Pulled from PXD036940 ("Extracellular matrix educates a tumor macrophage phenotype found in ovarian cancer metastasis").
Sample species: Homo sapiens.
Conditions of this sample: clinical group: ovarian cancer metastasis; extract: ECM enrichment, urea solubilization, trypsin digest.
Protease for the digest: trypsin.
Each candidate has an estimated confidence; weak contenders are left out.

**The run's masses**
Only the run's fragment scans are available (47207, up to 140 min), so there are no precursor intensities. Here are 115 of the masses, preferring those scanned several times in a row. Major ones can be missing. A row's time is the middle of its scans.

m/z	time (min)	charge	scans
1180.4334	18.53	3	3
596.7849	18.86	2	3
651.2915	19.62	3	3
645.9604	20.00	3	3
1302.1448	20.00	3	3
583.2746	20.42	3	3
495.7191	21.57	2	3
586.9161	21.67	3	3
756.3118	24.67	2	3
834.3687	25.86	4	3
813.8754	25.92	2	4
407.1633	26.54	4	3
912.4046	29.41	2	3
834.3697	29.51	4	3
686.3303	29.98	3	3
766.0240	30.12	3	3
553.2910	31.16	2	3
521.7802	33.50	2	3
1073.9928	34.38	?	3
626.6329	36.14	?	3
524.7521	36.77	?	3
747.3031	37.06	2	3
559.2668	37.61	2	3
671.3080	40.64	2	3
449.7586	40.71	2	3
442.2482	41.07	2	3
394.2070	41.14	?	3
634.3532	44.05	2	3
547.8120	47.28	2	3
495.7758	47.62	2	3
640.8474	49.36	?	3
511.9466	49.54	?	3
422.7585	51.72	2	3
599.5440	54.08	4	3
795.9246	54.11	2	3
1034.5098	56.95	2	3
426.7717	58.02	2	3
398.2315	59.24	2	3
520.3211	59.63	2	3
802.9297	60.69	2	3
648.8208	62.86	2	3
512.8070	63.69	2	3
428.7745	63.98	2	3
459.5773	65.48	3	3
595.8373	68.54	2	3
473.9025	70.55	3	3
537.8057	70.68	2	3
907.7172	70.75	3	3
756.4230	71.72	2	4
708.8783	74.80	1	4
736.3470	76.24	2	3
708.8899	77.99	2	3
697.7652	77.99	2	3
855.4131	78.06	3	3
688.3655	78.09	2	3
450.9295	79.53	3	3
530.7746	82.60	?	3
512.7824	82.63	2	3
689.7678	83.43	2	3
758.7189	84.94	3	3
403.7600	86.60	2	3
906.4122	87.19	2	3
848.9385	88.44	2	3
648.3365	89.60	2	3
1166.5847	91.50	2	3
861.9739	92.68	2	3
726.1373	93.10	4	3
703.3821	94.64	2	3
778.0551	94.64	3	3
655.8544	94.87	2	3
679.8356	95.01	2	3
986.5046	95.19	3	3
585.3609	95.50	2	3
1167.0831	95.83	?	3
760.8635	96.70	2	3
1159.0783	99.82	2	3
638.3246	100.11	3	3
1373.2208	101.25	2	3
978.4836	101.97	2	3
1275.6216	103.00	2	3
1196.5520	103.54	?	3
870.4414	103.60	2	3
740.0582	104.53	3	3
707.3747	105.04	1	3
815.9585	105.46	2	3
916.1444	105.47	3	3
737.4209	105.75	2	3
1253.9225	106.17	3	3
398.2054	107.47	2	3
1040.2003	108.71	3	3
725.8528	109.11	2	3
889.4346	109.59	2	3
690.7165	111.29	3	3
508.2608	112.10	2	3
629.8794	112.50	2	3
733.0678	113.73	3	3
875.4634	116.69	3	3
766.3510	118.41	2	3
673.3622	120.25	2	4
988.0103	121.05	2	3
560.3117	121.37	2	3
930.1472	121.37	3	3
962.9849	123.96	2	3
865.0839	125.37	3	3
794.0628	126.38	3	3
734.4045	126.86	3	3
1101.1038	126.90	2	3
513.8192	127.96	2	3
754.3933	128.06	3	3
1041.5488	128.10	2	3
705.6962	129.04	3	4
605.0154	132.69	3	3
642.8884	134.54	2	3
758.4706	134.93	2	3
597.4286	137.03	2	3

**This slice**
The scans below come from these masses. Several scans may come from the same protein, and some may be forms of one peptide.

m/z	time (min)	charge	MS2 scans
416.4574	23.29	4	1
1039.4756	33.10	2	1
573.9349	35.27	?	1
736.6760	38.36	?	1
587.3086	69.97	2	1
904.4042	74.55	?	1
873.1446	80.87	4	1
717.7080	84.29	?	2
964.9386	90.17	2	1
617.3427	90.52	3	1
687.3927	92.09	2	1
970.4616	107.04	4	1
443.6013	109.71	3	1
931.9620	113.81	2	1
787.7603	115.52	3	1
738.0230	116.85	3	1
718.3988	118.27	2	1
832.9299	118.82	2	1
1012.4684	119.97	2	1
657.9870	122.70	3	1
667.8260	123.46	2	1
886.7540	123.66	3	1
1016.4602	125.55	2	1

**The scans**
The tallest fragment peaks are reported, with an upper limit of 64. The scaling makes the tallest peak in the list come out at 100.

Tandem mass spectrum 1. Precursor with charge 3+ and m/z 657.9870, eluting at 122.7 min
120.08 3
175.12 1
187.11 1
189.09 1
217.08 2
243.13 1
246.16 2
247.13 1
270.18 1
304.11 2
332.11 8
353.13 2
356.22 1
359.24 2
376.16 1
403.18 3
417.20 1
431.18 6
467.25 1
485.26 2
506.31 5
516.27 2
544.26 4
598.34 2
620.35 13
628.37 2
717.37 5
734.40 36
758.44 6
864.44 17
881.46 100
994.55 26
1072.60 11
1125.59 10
Proposed peptide: SEDVLSTDMIFNNFLAR (very strong, 99%)
From: Cytoplasmic dynein 1 heavy chain 1 (DYNC1H1, Q14204)
Identified fragments:
120.08  imm. F
175.12  y1+
189.09  a2+
217.08  b2+
246.16  y2+
304.11  a3+
332.11  b3+
359.24  y3+
376.16  int FNN
403.18  a4+
417.20  int LSTD
431.18  b4+
506.31  y4+
516.27  a5+
544.26  b5+
620.35  y5+
717.37  y6-NH3+
734.40  y6+
864.44  y7-NH3+
881.46  y7+
994.55  y8+
1125.59  y9+

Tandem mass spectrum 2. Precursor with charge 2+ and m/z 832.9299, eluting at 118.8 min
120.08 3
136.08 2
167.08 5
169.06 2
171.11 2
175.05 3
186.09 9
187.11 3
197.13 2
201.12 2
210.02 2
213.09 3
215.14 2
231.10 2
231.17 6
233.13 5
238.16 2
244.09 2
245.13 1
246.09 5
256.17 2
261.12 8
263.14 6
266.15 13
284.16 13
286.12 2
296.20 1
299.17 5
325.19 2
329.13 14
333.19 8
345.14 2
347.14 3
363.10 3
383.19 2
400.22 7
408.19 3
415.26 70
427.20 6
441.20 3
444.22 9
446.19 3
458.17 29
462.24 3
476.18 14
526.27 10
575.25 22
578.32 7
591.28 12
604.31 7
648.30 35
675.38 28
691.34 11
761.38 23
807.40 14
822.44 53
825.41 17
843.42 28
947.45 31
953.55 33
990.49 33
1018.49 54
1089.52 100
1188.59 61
Proposed peptide: GQLTTDQVFPYPSVL (very strong, 99%)
From: Very long-chain specific acyl-CoA dehydrogenase, mitochondrial (ACADVL, P49748)
Identified fragments:
120.08  imm. F
136.08  imm. Y
169.06  b2-NH3+
186.09  b2+
231.17  y2+
266.15  int PSV-H2O
284.16  int PSV
299.17  b3+
345.14  int TDQ
383.19  b4-NH3+
400.22  b4+
408.19  int FPY
415.26  y4+
444.22  int TDQV
446.19  int TTDQ
578.32  y5+
675.38  y6+
822.44  y7+
825.41  b8-H2O+
843.42  b8+
990.49  b9+

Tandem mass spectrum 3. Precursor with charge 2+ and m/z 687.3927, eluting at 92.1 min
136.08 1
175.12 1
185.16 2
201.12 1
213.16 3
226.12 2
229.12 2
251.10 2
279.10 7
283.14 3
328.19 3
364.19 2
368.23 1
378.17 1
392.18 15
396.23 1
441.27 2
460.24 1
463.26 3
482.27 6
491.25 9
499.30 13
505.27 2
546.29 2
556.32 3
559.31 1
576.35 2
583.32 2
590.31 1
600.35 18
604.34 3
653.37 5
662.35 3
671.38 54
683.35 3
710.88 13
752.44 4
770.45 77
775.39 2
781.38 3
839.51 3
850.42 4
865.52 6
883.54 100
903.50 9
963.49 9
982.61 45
Proposed peptide: YDIVLVATPLNR (very strong, 99%)
From: Prenylcysteine oxidase 1 (PCYOX1, Q9UHG3)
Identified fragments:
136.08  imm. Y
175.12  y1+
185.16  int IV-CO
201.12  int DI-CO
213.16  int IV
229.12  int DI
251.10  a2+
279.10  b2+
328.19  int DIV
364.19  a3+
392.18  b3+
441.27  int DIVL
463.26  a4+
482.27  y4-NH3+
491.25  b4+
499.30  y4+
576.35  a5+
583.32  y5-NH3+
600.35  y5+
604.34  b5+
653.37  y6-H2O+
671.38  y6+
752.44  y7-H2O+
770.45  y7+
865.52  y8-H2O+
883.54  y8+
982.61  y9+

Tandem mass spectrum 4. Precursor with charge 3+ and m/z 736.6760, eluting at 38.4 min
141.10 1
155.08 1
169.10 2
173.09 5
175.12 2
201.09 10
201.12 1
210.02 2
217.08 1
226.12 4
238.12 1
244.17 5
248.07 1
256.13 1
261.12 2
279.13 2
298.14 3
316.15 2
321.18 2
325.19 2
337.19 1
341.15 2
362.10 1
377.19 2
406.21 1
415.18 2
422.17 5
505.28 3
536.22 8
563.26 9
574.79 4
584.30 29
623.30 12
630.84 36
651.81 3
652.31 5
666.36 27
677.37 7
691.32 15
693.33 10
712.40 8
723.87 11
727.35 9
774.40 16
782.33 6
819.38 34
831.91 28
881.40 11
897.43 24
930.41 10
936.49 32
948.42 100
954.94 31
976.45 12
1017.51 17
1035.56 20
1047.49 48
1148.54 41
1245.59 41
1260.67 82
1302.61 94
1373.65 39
Proposed peptide: AEVDMDTDAPQVSHKPGGEPK (very strong, 99%)
From: Cytoplasmic dynein 1 heavy chain 1 (DYNC1H1, Q14204)
Identified fragments:
173.09  a2+
201.09  b2+
244.17  y2+
325.19  int PQV
341.15  int PGGE
362.10  int DMD
415.18  b4+
584.30  y6+
630.84  y12++
666.36  y13++
677.37  int PQVSHK
712.40  y7+
723.87  y14++
774.40  y15++
831.91  y16++
897.43  y17++
936.49  y9+
954.94  y18++
1035.56  y10+
1260.67  y12+

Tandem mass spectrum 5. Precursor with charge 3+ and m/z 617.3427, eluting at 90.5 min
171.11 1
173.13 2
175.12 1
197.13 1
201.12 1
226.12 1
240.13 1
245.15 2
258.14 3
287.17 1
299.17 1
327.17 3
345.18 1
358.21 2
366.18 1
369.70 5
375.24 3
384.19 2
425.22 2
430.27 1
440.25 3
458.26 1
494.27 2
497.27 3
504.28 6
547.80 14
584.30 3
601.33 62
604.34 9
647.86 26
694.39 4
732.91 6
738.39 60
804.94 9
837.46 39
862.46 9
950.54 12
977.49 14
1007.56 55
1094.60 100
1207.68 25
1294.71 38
Proposed peptide: AGLGSGLSLSGLVHPELSR (very strong, 99%)
From: Very long-chain specific acyl-CoA dehydrogenase, mitochondrial (ACADVL, P49748)
Identified fragments:
171.11  int GL
173.13  int LS-CO
175.12  y1+
201.12  int LS
240.13  int LGS-H2O
258.14  int LGS
299.17  b4+
345.18  int SGLS
358.21  y3-NH3+
369.70  y6++
375.24  y3+
425.22  b6-H2O+
504.28  y4+
547.80  y10++
584.30  y5-NH3+
601.33  y5+
604.34  y11++
647.86  y12++
732.91  y14++
738.39  y6+
804.94  y16++
837.46  y7+
950.54  y8+
1007.56  y9+
1094.60  y10+
1207.68  y11+
1294.71  y12+

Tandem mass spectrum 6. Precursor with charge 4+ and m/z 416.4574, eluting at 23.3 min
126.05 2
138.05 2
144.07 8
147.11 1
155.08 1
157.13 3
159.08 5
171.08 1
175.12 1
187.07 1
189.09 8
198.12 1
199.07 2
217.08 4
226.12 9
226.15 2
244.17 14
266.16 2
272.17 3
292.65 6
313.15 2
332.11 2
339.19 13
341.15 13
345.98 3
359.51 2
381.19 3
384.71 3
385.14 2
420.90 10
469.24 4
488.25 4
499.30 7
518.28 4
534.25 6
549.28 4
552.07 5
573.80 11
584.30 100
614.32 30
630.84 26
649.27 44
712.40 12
Compared with scan 4, this peptide measures about 545.21 Da lighter. The peaks in common include scan 4's y2+, y6+, y7+ and y12++.
Proposed peptide: DTDAPQVSHKPGGEPK (very strong, 99%)
From: Cytoplasmic dynein 1 heavy chain 1 (DYNC1H1, Q14204)
Identified fragments:
147.11  y1+
155.08  int PG
159.08  int DA-CO
187.07  int DA
189.09  a2+
198.12  int PQ-CO
199.07  b2-H2O+
217.08  b2+
226.12  int PQ
226.15  y2-H2O+
244.17  y2+
266.16  int HK
292.65  y6++
332.11  b3+
341.15  int PGGE
385.14  b4-H2O+
420.90  y12+++
469.24  y5-H2O+
518.28  y10++
549.28  int PQVSH
573.80  y11-NH3++
584.30  y6+
630.84  y12++
712.40  y7+

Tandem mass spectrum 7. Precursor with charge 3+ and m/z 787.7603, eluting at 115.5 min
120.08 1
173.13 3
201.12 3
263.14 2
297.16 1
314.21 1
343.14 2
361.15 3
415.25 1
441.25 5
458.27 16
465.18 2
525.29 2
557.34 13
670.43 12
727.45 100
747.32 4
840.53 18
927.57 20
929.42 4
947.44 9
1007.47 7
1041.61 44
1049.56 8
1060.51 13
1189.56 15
Proposed peptide: TVLTTDNSDLFINSIGIVPSVR (very strong, 99%)
From: Prenylcysteine oxidase 1 (PCYOX1, Q9UHG3)
Identified fragments:
120.08  imm. F
173.13  a2+
201.12  b2+
314.21  b3+
415.25  b4+
441.25  y4-NH3+
458.27  y4+
557.34  y5+
670.43  y6+
727.45  y7+
840.53  y8+
927.57  y9+
929.42  b9-H2O+
947.44  b9+
1041.61  y10+
1060.51  b10+
1189.56  b11-H2O+

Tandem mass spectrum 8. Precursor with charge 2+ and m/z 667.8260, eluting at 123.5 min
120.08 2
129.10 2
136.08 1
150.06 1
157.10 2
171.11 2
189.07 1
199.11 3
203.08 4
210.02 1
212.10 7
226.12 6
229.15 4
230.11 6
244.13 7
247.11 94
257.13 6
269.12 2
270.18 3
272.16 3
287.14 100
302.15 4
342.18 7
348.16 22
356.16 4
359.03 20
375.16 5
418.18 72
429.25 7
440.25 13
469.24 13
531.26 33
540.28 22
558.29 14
Proposed peptide: unknown

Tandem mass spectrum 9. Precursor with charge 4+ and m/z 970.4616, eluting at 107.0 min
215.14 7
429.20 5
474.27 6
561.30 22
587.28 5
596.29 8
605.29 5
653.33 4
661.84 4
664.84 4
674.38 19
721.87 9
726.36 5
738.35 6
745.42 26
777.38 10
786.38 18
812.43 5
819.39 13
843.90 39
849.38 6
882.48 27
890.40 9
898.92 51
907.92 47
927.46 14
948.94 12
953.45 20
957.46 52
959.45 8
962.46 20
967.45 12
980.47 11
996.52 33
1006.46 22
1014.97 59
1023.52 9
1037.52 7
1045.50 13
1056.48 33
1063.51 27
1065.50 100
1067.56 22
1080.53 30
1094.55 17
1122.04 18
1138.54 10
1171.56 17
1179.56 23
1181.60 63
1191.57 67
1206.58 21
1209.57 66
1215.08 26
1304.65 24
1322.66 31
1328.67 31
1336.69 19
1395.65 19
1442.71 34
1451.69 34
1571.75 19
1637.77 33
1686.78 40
Proposed peptide: not identified

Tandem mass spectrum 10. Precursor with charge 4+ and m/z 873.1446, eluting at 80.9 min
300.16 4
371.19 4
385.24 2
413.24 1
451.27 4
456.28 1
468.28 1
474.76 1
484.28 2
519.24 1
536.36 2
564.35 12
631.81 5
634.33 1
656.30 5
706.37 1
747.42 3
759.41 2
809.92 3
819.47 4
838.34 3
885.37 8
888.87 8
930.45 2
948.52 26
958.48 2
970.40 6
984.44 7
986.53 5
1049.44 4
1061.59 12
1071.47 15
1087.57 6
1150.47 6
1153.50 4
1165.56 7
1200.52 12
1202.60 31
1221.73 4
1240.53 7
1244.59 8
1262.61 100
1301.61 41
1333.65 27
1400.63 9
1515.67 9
Proposed peptide: SILHIPSAELEDSGTYTC(cam)N(deam)VTESVNDHQDEK (very strong, 98%)
From: Platelet-derived growth factor receptor beta (PDGFRB, P09619)
Identified fragments:
451.27  b4+
474.76  b9++
519.24  y4+
536.36  a5+
564.35  b5+
656.30  y5+
819.47  b8+
838.34  y14++
885.37  y7+
888.87  y15++
948.52  b9+
970.40  y16++
984.44  y8+
1049.44  y18++
1071.47  y9+
1150.47  y20++
1200.52  y10+
1400.63  y12+
1515.67  y13+

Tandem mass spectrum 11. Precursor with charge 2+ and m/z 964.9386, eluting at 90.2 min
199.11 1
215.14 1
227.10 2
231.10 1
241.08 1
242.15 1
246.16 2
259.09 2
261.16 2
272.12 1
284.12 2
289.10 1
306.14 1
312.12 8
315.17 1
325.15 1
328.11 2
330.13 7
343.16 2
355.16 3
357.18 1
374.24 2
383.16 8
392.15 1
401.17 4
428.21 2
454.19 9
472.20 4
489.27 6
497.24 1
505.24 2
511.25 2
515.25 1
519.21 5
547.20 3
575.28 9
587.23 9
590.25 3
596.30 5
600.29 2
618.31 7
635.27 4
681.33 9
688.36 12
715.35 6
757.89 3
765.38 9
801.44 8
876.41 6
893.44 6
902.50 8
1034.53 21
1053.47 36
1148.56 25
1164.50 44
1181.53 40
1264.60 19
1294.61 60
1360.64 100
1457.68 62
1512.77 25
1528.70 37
Proposed peptide: EEAAAYIQC(cam)QFEDLNK (very strong, 99%)
From: Guanine nucleotide-binding protein G(i) subunit alpha-1 (GNAI1, P63096)
Identified fragments:
231.10  a2+
241.08  b2-H2O+
242.15  int IQ
259.09  b2+
261.16  y2+
272.12  int EAA
289.10  int QC(cam)
306.14  int AAY
312.12  b3-H2O+
330.13  b3+
343.16  int DLN
374.24  y3+
383.16  b4-H2O+
392.15  int FED
401.17  b4+
454.19  b5-H2O+
472.20  b5+
489.27  y4+
600.29  y5-H2O+
618.31  y5+
635.27  b6+
765.38  y6+
876.41  b8+
893.44  y7+
1053.47  y8+
1164.50  b10+
1181.53  y9+
1294.61  y10+
1457.68  y11+
1528.70  y12+

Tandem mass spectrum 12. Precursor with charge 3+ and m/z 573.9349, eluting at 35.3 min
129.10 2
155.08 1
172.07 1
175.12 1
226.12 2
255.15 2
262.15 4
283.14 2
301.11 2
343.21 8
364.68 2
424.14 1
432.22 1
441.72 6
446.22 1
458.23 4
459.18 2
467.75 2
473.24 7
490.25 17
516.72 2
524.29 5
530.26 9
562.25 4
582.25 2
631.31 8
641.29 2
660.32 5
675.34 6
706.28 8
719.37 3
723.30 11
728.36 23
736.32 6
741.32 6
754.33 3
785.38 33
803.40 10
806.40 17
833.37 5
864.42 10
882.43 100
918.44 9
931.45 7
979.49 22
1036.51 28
Proposed peptide: NGETGPQGPPGPTGPGGDK (very strong, 99%)
From: Collagen alpha-1(III) chain (COL3A1, P02461)
Identified fragments:
129.10  y1-H2O+
155.08  int GP
172.07  b2+
226.12  int PQ
283.14  int GPQ
301.11  b3+
364.68  y8++
441.72  y10++
459.18  b5+
473.24  y5+
490.25  y11++
530.26  y6+
631.31  y7+
728.36  y8+
741.32  b8+
785.38  y9+
864.42  y10-H2O+
882.43  y10+
979.49  y11+
1036.51  y12+

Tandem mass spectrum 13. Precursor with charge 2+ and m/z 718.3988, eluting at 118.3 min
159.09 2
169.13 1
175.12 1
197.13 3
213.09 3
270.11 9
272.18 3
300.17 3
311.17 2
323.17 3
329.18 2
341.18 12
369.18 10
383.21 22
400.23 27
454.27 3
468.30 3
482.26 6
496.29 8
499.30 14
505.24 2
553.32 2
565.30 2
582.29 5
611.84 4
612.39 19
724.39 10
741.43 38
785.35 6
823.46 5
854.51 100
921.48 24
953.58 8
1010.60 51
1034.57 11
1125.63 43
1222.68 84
Proposed peptide: VNGIDLLENVPPR (moderate, 65%)
From: Coronin-2B (CORO2B, Q9UQ03), if the peptide is right
Identified fragments:
175.12  y1+
272.18  y2+
468.30  y4+
611.84  y11++
1034.57  y9-H2O+
1222.68  y11+

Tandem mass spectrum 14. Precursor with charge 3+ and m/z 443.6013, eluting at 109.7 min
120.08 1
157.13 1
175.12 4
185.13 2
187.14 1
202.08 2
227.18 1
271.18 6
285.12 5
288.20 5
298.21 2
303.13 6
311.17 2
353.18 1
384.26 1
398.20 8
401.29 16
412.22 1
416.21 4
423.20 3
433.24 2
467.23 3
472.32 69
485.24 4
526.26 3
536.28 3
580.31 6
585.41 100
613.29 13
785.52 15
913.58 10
Proposed peptide: SNTIQSIIAIIR (very strong, 99%)
From: Guanine nucleotide-binding protein G(i) subunit alpha-1 (GNAI1, P63096) (or a close relative)
Identified fragments:
157.13  int IA-CO
175.12  y1+
185.13  int IA
202.08  b2+
227.18  int II
271.18  y2-NH3+
285.12  b3-H2O+
288.20  y2+
298.21  int IIA
303.13  b3+
384.26  y3-NH3+
398.20  b4-H2O+
401.29  y3+
416.21  b4+
472.32  y4+
526.26  b5-H2O+
585.41  y5+
613.29  b6-H2O+
785.52  y7+
913.58  y8+

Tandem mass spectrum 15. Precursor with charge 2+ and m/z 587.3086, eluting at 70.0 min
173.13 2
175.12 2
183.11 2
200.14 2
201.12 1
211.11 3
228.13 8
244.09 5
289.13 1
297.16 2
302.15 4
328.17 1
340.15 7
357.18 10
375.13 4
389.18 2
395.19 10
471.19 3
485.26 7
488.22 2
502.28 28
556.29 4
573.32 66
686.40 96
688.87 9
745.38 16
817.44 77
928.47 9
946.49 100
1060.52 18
Proposed peptide: LNEMIAPVMR (very strong, 99%)
From: Prenylcysteine oxidase 1 (PCYOX1, Q9UHG3)
Identified fragments:
175.12  y1+
200.14  a2+
211.11  b2-NH3+
228.13  b2+
244.09  int NE
289.13  y2-NH3+
328.17  int PVM
340.15  b3-NH3+
357.18  b3+
375.13  int NEM
471.19  b4-NH3+
485.26  y4-NH3+
488.22  b4+
502.28  y4+
556.29  y5-NH3+
573.32  y5+
686.40  y6+
817.44  y7+
928.47  y8-H2O+
946.49  y8+
1060.52  y9+

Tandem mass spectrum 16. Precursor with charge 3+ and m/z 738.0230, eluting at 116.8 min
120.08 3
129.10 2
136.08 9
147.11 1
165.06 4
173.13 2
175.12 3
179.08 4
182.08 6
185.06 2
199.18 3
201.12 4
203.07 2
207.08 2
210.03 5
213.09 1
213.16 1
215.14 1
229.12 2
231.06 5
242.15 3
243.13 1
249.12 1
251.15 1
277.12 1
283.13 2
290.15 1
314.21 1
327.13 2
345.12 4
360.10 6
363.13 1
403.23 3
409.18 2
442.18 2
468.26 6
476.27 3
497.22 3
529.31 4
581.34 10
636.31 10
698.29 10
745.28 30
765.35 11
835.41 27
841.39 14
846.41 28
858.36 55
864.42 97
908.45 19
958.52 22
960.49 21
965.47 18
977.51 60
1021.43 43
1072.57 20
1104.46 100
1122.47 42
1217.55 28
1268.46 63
Proposed peptide: DDEFTHLYTLIVRPDNTY (very strong, 99%)
From: Calreticulin (CALR, P27797)
Identified fragments:
120.08  imm. F
136.08  imm. Y
182.08  y1+
203.07  a2+
213.09  int PD
213.16  int IV
215.14  int TL
231.06  b2+
249.12  int FT
251.15  int HL
277.12  int EF
283.13  y2+
327.13  int PDN
360.10  b3+
468.26  int VRPD
745.28  b6+
765.35  y6+
846.41  y7-H2O+
858.36  b7+
864.42  y7+
908.45  b15++
960.49  y8-NH3+
965.47  b16++
977.51  y8+
1021.43  b8+
1072.57  y9-H2O+
1104.46  b9-H2O+
1122.47  b9+
1217.55  b10-H2O+

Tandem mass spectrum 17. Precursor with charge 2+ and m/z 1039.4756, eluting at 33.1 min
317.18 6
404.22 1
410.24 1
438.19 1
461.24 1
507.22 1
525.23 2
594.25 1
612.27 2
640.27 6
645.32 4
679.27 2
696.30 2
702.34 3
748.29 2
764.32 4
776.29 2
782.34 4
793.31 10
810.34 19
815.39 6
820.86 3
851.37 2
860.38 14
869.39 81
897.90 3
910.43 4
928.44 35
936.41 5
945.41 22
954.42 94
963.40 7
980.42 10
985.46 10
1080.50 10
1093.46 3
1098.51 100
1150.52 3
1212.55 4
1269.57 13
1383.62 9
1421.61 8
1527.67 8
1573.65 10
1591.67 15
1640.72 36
Proposed peptide: GLP(ox)GPP(ox)GSNGNP(ox)GP(ox)P(ox)GPSGSP(ox)GK (moderate, 75%)
From: Collagen alpha-1(III) chain (COL3A1, P02461), if the peptide is right
Identified fragments:
317.18  y3+
404.22  y4+
438.19  int P(ox)GPP(ox)G
461.24  y5+
525.23  int P(ox)GPP(ox)GS
645.32  y7+
702.34  y8+
815.39  y9+
820.86  y18++
860.38  y19-H2O++
869.39  y19++
897.90  y20++
910.43  y10-H2O+
928.44  y10+
945.41  y21-H2O++
954.42  y21++
985.46  y11+
1080.50  y12-H2O+
1098.51  y12+
1150.52  b13+
1212.55  y13+
1269.57  y14+
1383.62  y15+
1527.67  y17+
1640.72  y18+

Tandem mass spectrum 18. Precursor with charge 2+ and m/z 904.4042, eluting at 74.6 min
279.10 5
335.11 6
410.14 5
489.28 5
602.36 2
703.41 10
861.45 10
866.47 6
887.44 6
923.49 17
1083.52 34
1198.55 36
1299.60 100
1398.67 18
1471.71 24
Proposed peptide: YDMVTDC(cam)GYTISQVR (very strong, 99%)
From: Olfactomedin-like protein 3 (OLFML3, Q9NRN5)
Identified fragments:
279.10  b2+
410.14  b3+
489.28  y4+
602.36  y5+
703.41  y6+
866.47  y7+
923.49  y8+
1083.52  y9+
1198.55  y10+
1299.60  y11+
1398.67  y12+

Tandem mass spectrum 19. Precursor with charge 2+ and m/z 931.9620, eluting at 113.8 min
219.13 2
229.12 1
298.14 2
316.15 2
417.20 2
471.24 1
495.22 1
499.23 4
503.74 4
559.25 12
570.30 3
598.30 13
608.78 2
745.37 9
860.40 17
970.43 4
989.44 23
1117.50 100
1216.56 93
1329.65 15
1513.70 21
Proposed peptide: FVDHVFDEQVIDSLTV (very strong, 99%)
From: Dolichyl-diphosphooligosaccharide--protein glycosyltransferase subunit 1 (RPN1, P04843)
Identified fragments:
219.13  y2+
229.12  int ID
298.14  int IDS-H2O
316.15  int IDS
417.20  int DSLT
471.24  a4+
495.22  b8++
499.23  b4+
559.25  b9++
570.30  a5+
598.30  b5+
608.78  b10++
745.37  b6+
860.40  b7+
989.44  b8+
1117.50  b9+
1216.56  b10+
1329.65  b11+
1513.70  b13-H2O+

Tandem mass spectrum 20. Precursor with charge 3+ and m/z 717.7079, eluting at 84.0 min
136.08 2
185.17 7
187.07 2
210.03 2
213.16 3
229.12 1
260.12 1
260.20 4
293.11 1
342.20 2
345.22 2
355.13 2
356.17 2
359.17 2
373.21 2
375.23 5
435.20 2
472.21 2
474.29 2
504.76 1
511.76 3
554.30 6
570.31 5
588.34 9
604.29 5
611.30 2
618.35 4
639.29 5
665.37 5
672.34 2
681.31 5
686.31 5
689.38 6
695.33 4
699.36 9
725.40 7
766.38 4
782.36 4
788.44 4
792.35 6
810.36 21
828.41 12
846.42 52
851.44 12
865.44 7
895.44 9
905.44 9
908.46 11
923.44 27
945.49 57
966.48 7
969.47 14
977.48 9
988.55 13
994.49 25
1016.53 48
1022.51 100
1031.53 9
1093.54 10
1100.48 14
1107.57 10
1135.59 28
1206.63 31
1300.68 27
Proposed peptide: VIEVSHWGNIAVEENVDLK (very strong, 99%)
From: Dolichyl-diphosphooligosaccharide--protein glycosyltransferase subunit 1 (RPN1, P04843)
Identified fragments:
185.17  a2+
213.16  b2+
229.12  int EV
260.20  y2+
342.20  b3+
375.23  y3+
472.21  int VEEN
474.29  y4+
511.76  b9++
588.34  y5+
665.37  b6+
699.36  y6-H2O+
828.41  y7-H2O+
846.42  y7+
851.44  b7+
908.46  b8+
945.49  y8+
994.49  b18-NH3++
1016.53  y9+
1022.51  b9+
1135.59  b10+
1206.63  b11+
1300.68  y12+

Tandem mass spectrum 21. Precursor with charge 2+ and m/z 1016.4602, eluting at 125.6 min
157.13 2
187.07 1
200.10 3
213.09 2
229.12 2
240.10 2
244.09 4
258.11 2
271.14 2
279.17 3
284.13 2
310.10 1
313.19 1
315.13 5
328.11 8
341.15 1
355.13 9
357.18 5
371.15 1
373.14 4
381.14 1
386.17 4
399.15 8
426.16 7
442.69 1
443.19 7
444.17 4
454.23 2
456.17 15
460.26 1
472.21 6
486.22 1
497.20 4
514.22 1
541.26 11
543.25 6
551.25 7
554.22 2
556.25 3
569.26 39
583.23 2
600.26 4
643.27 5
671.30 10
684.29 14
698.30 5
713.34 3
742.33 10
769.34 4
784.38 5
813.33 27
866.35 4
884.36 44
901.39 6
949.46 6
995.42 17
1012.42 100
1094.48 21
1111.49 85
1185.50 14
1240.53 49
Proposed peptide: DPDAGIDEAQVEQDAQALF (very strong, 99%)
From: Annexin A5 (ANXA5, P08758)
Identified fragments:
187.07  int DA
200.10  int AQ
213.09  b2+
229.12  int ID
240.10  int EQ-H2O
244.09  int QD
258.11  int EQ
271.14  int AQA
279.17  y2+
284.13  int PDA
310.10  b3-H2O+
313.19  int QAL
315.13  int QDA
328.11  b3+
341.15  int PDAG
355.13  int EQD-H2O
357.18  int QVE
371.15  a4+
373.14  int EQD
381.14  b4-H2O+
386.17  int DAQA
399.15  b4+
443.19  int QDAQ
444.17  int DEAQ
454.23  int PDAGI
456.17  b5+
460.26  y4-H2O+
472.21  int VEQD
541.26  a6+
551.25  b6-H2O+
569.26  b6+
684.29  b7+
813.33  b8+
866.35  b9-H2O+
884.36  b9+
1012.42  b10+
1111.49  b11+
1240.53  b12+

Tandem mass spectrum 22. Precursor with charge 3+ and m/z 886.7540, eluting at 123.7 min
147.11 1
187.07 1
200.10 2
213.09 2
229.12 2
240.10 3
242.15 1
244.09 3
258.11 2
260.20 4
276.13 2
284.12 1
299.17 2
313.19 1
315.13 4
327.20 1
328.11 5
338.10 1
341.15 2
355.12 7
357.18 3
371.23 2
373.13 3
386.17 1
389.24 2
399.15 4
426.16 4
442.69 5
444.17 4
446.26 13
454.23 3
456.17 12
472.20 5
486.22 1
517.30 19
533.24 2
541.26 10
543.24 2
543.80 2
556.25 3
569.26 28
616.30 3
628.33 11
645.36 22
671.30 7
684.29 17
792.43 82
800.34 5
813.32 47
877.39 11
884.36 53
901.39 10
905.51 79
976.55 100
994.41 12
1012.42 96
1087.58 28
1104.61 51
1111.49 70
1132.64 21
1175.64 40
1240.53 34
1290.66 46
Compared with scan 21, this peptide measures about 626.33 Da heavier. Recurring here: that scan's b5+, b6+, b7+, b8+, b9+, b10+, b11+ and b12+. Shifted by that mass: that scan's y2+ to 905.51 (y8+ here).
Proposed peptide: DPDAGIDEAQVEQDAQALFQAGELK (strong, 95%)
From: Annexin A5 (ANXA5, P08758)
Identified fragments:
147.11  y1+
187.07  int DA
200.10  int AQ
213.09  b2+
229.12  int ID
240.10  int EQ-H2O
242.15  int AGI
244.09  int QD
258.11  int EQ
260.20  y2+
276.13  int FQ
284.12  int PDA
299.17  int AQV
313.19  int QAL
315.13  int QDA
328.11  b3+
341.15  int PDAG
355.12  int EQD-H2O
357.18  int QVE
371.23  y3-H2O+
373.13  int EQD
386.17  int DAQA
389.24  y3+
399.15  b4+
444.17  int DEAQ
446.26  y4+
454.23  int PDAGI
456.17  b5+
472.20  int VEQD
517.30  y5+
541.26  a6+
543.80  y10-H2O++
569.26  b6+
628.33  y6-NH3+
645.36  y6+
684.29  b7+
792.43  y7+
813.32  b8+
884.36  b9+
905.51  y8+
976.55  y9+
994.41  b10-H2O+
1012.42  b10+
1087.58  y10-NH3+
1104.61  y10+
1111.49  b11+
1175.64  y11+
1240.53  b12+
1290.66  y12+

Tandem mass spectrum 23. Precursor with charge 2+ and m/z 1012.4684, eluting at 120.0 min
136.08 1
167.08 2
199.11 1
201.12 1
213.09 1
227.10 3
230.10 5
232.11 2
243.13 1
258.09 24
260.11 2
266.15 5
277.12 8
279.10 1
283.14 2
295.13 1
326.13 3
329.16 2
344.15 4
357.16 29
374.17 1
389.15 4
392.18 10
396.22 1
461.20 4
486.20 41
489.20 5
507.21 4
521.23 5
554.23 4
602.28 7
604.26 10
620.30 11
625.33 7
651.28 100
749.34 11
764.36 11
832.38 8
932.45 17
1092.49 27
Proposed peptide: EVDYLETQNPALPC(cam)VEF (very strong, 99%)
From: Olfactomedin-like protein 3 (OLFML3, Q9NRN5)
Identified fragments:
136.08  imm. Y
201.12  a2+
230.10  int PC(cam)-CO
232.11  int C(cam)V-CO
243.13  int LE
258.09  int PC(cam)
260.11  int C(cam)V
277.12  y2-H2O+
279.10  int DY
283.14  int NPA
295.13  y2+
326.13  b3-H2O+
344.15  b3+
357.16  int PC(cam)V
389.15  int C(cam)VE
392.18  int DYL
396.22  int NPAL
486.20  int PC(cam)VE
489.20  b4-H2O+
507.21  b4+
521.23  int DYLE
554.23  y4+
602.28  b5-H2O+
620.30  b5+
651.28  y5+
749.34  b6+
764.36  y6+
832.38  b7-H2O+
932.45  y8+
1092.49  b9+

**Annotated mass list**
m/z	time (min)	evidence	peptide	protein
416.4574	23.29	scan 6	DTDAPQVSHKPGGEPK	DYNC1H1
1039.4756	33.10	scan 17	GLP(ox)GPP(ox)GSNGNP(ox)GP(ox)P(ox)GPSGSP(ox)GK (uncertain)	COL3A1, if the peptide is right
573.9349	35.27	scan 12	NGETGPQGPPGPTGPGGDK	COL3A1
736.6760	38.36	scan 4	AEVDMDTDAPQVSHKPGGEPK	DYNC1H1
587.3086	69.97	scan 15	LNEMIAPVMR	PCYOX1
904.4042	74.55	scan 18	YDMVTDC(cam)GYTISQVR	OLFML3
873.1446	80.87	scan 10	SILHIPSAELEDSGTYTC(cam)N(deam)VTESVNDHQDEK	PDGFRB
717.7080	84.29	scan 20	VIEVSHWGNIAVEENVDLK	RPN1
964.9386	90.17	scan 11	EEAAAYIQC(cam)QFEDLNK	GNAI1
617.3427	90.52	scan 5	AGLGSGLSLSGLVHPELSR	ACADVL
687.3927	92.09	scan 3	YDIVLVATPLNR	PCYOX1
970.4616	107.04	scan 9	unknown	-
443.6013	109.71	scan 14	SNTIQSIIAIIR	GNAI1 (or a close relative)
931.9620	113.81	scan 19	FVDHVFDEQVIDSLTV	RPN1
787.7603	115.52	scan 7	TVLTTDNSDLFINSIGIVPSVR	PCYOX1
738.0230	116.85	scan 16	DDEFTHLYTLIVRPDNTY	CALR
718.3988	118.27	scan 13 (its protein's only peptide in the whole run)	VNGIDLLENVPPR (uncertain)	CORO2B, if the peptide is right (rests on one peptide)
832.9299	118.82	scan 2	GQLTTDQVFPYPSVL	ACADVL
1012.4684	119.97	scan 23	EVDYLETQNPALPC(cam)VEF	OLFML3
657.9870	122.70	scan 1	SEDVLSTDMIFNNFLAR	DYNC1H1
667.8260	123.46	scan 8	unknown	-
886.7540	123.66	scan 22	DPDAGIDEAQVEQDAQALFQAGELK	ANXA5
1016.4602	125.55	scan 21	DPDAGIDEAQVEQDAQALF	ANXA5

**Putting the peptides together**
- Scans 1, 4 and 6: 3 peptides of Cytoplasmic dynein 1 heavy chain 1 (DYNC1H1, Q14204). These scans cover residues 934-954 and 2365-2381 of its 4646 residues.
- Scans 2 and 5: 2 peptides of Very long-chain specific acyl-CoA dehydrogenase, mitochondrial (ACADVL, P49748). These scans cover residues 80-94 and 513-531 of its 655 residues.
- Scans 3, 7 and 15: 3 peptides of Prenylcysteine oxidase 1 (PCYOX1, Q9UHG3). These scans cover residues 213-222, 308-319 and 369-390 of its 505 residues.
- Scans 11 and 14: 2 peptides of Guanine nucleotide-binding protein G(i) subunit alpha-1 (GNAI1, P63096). These scans cover residues 75-86 and 297-312 of its 354 residues. 1 of the peptides could also come from a close relative.
- Scans 18 and 23: 2 peptides of Olfactomedin-like protein 3 (OLFML3, Q9NRN5). These scans cover residues 93-109 and 129-143 of its 406 residues.
- Scans 19 and 20: 2 peptides of Dolichyl-diphosphooligosaccharide--protein glycosyltransferase subunit 1 (RPN1, P04843). These scans cover residues 233-251 and 355-370 of its 607 residues.
- Scans 21 and 22: 2 peptides of Annexin A5 (ANXA5, P08758). These scans cover residues 162-186 of its 320 residues.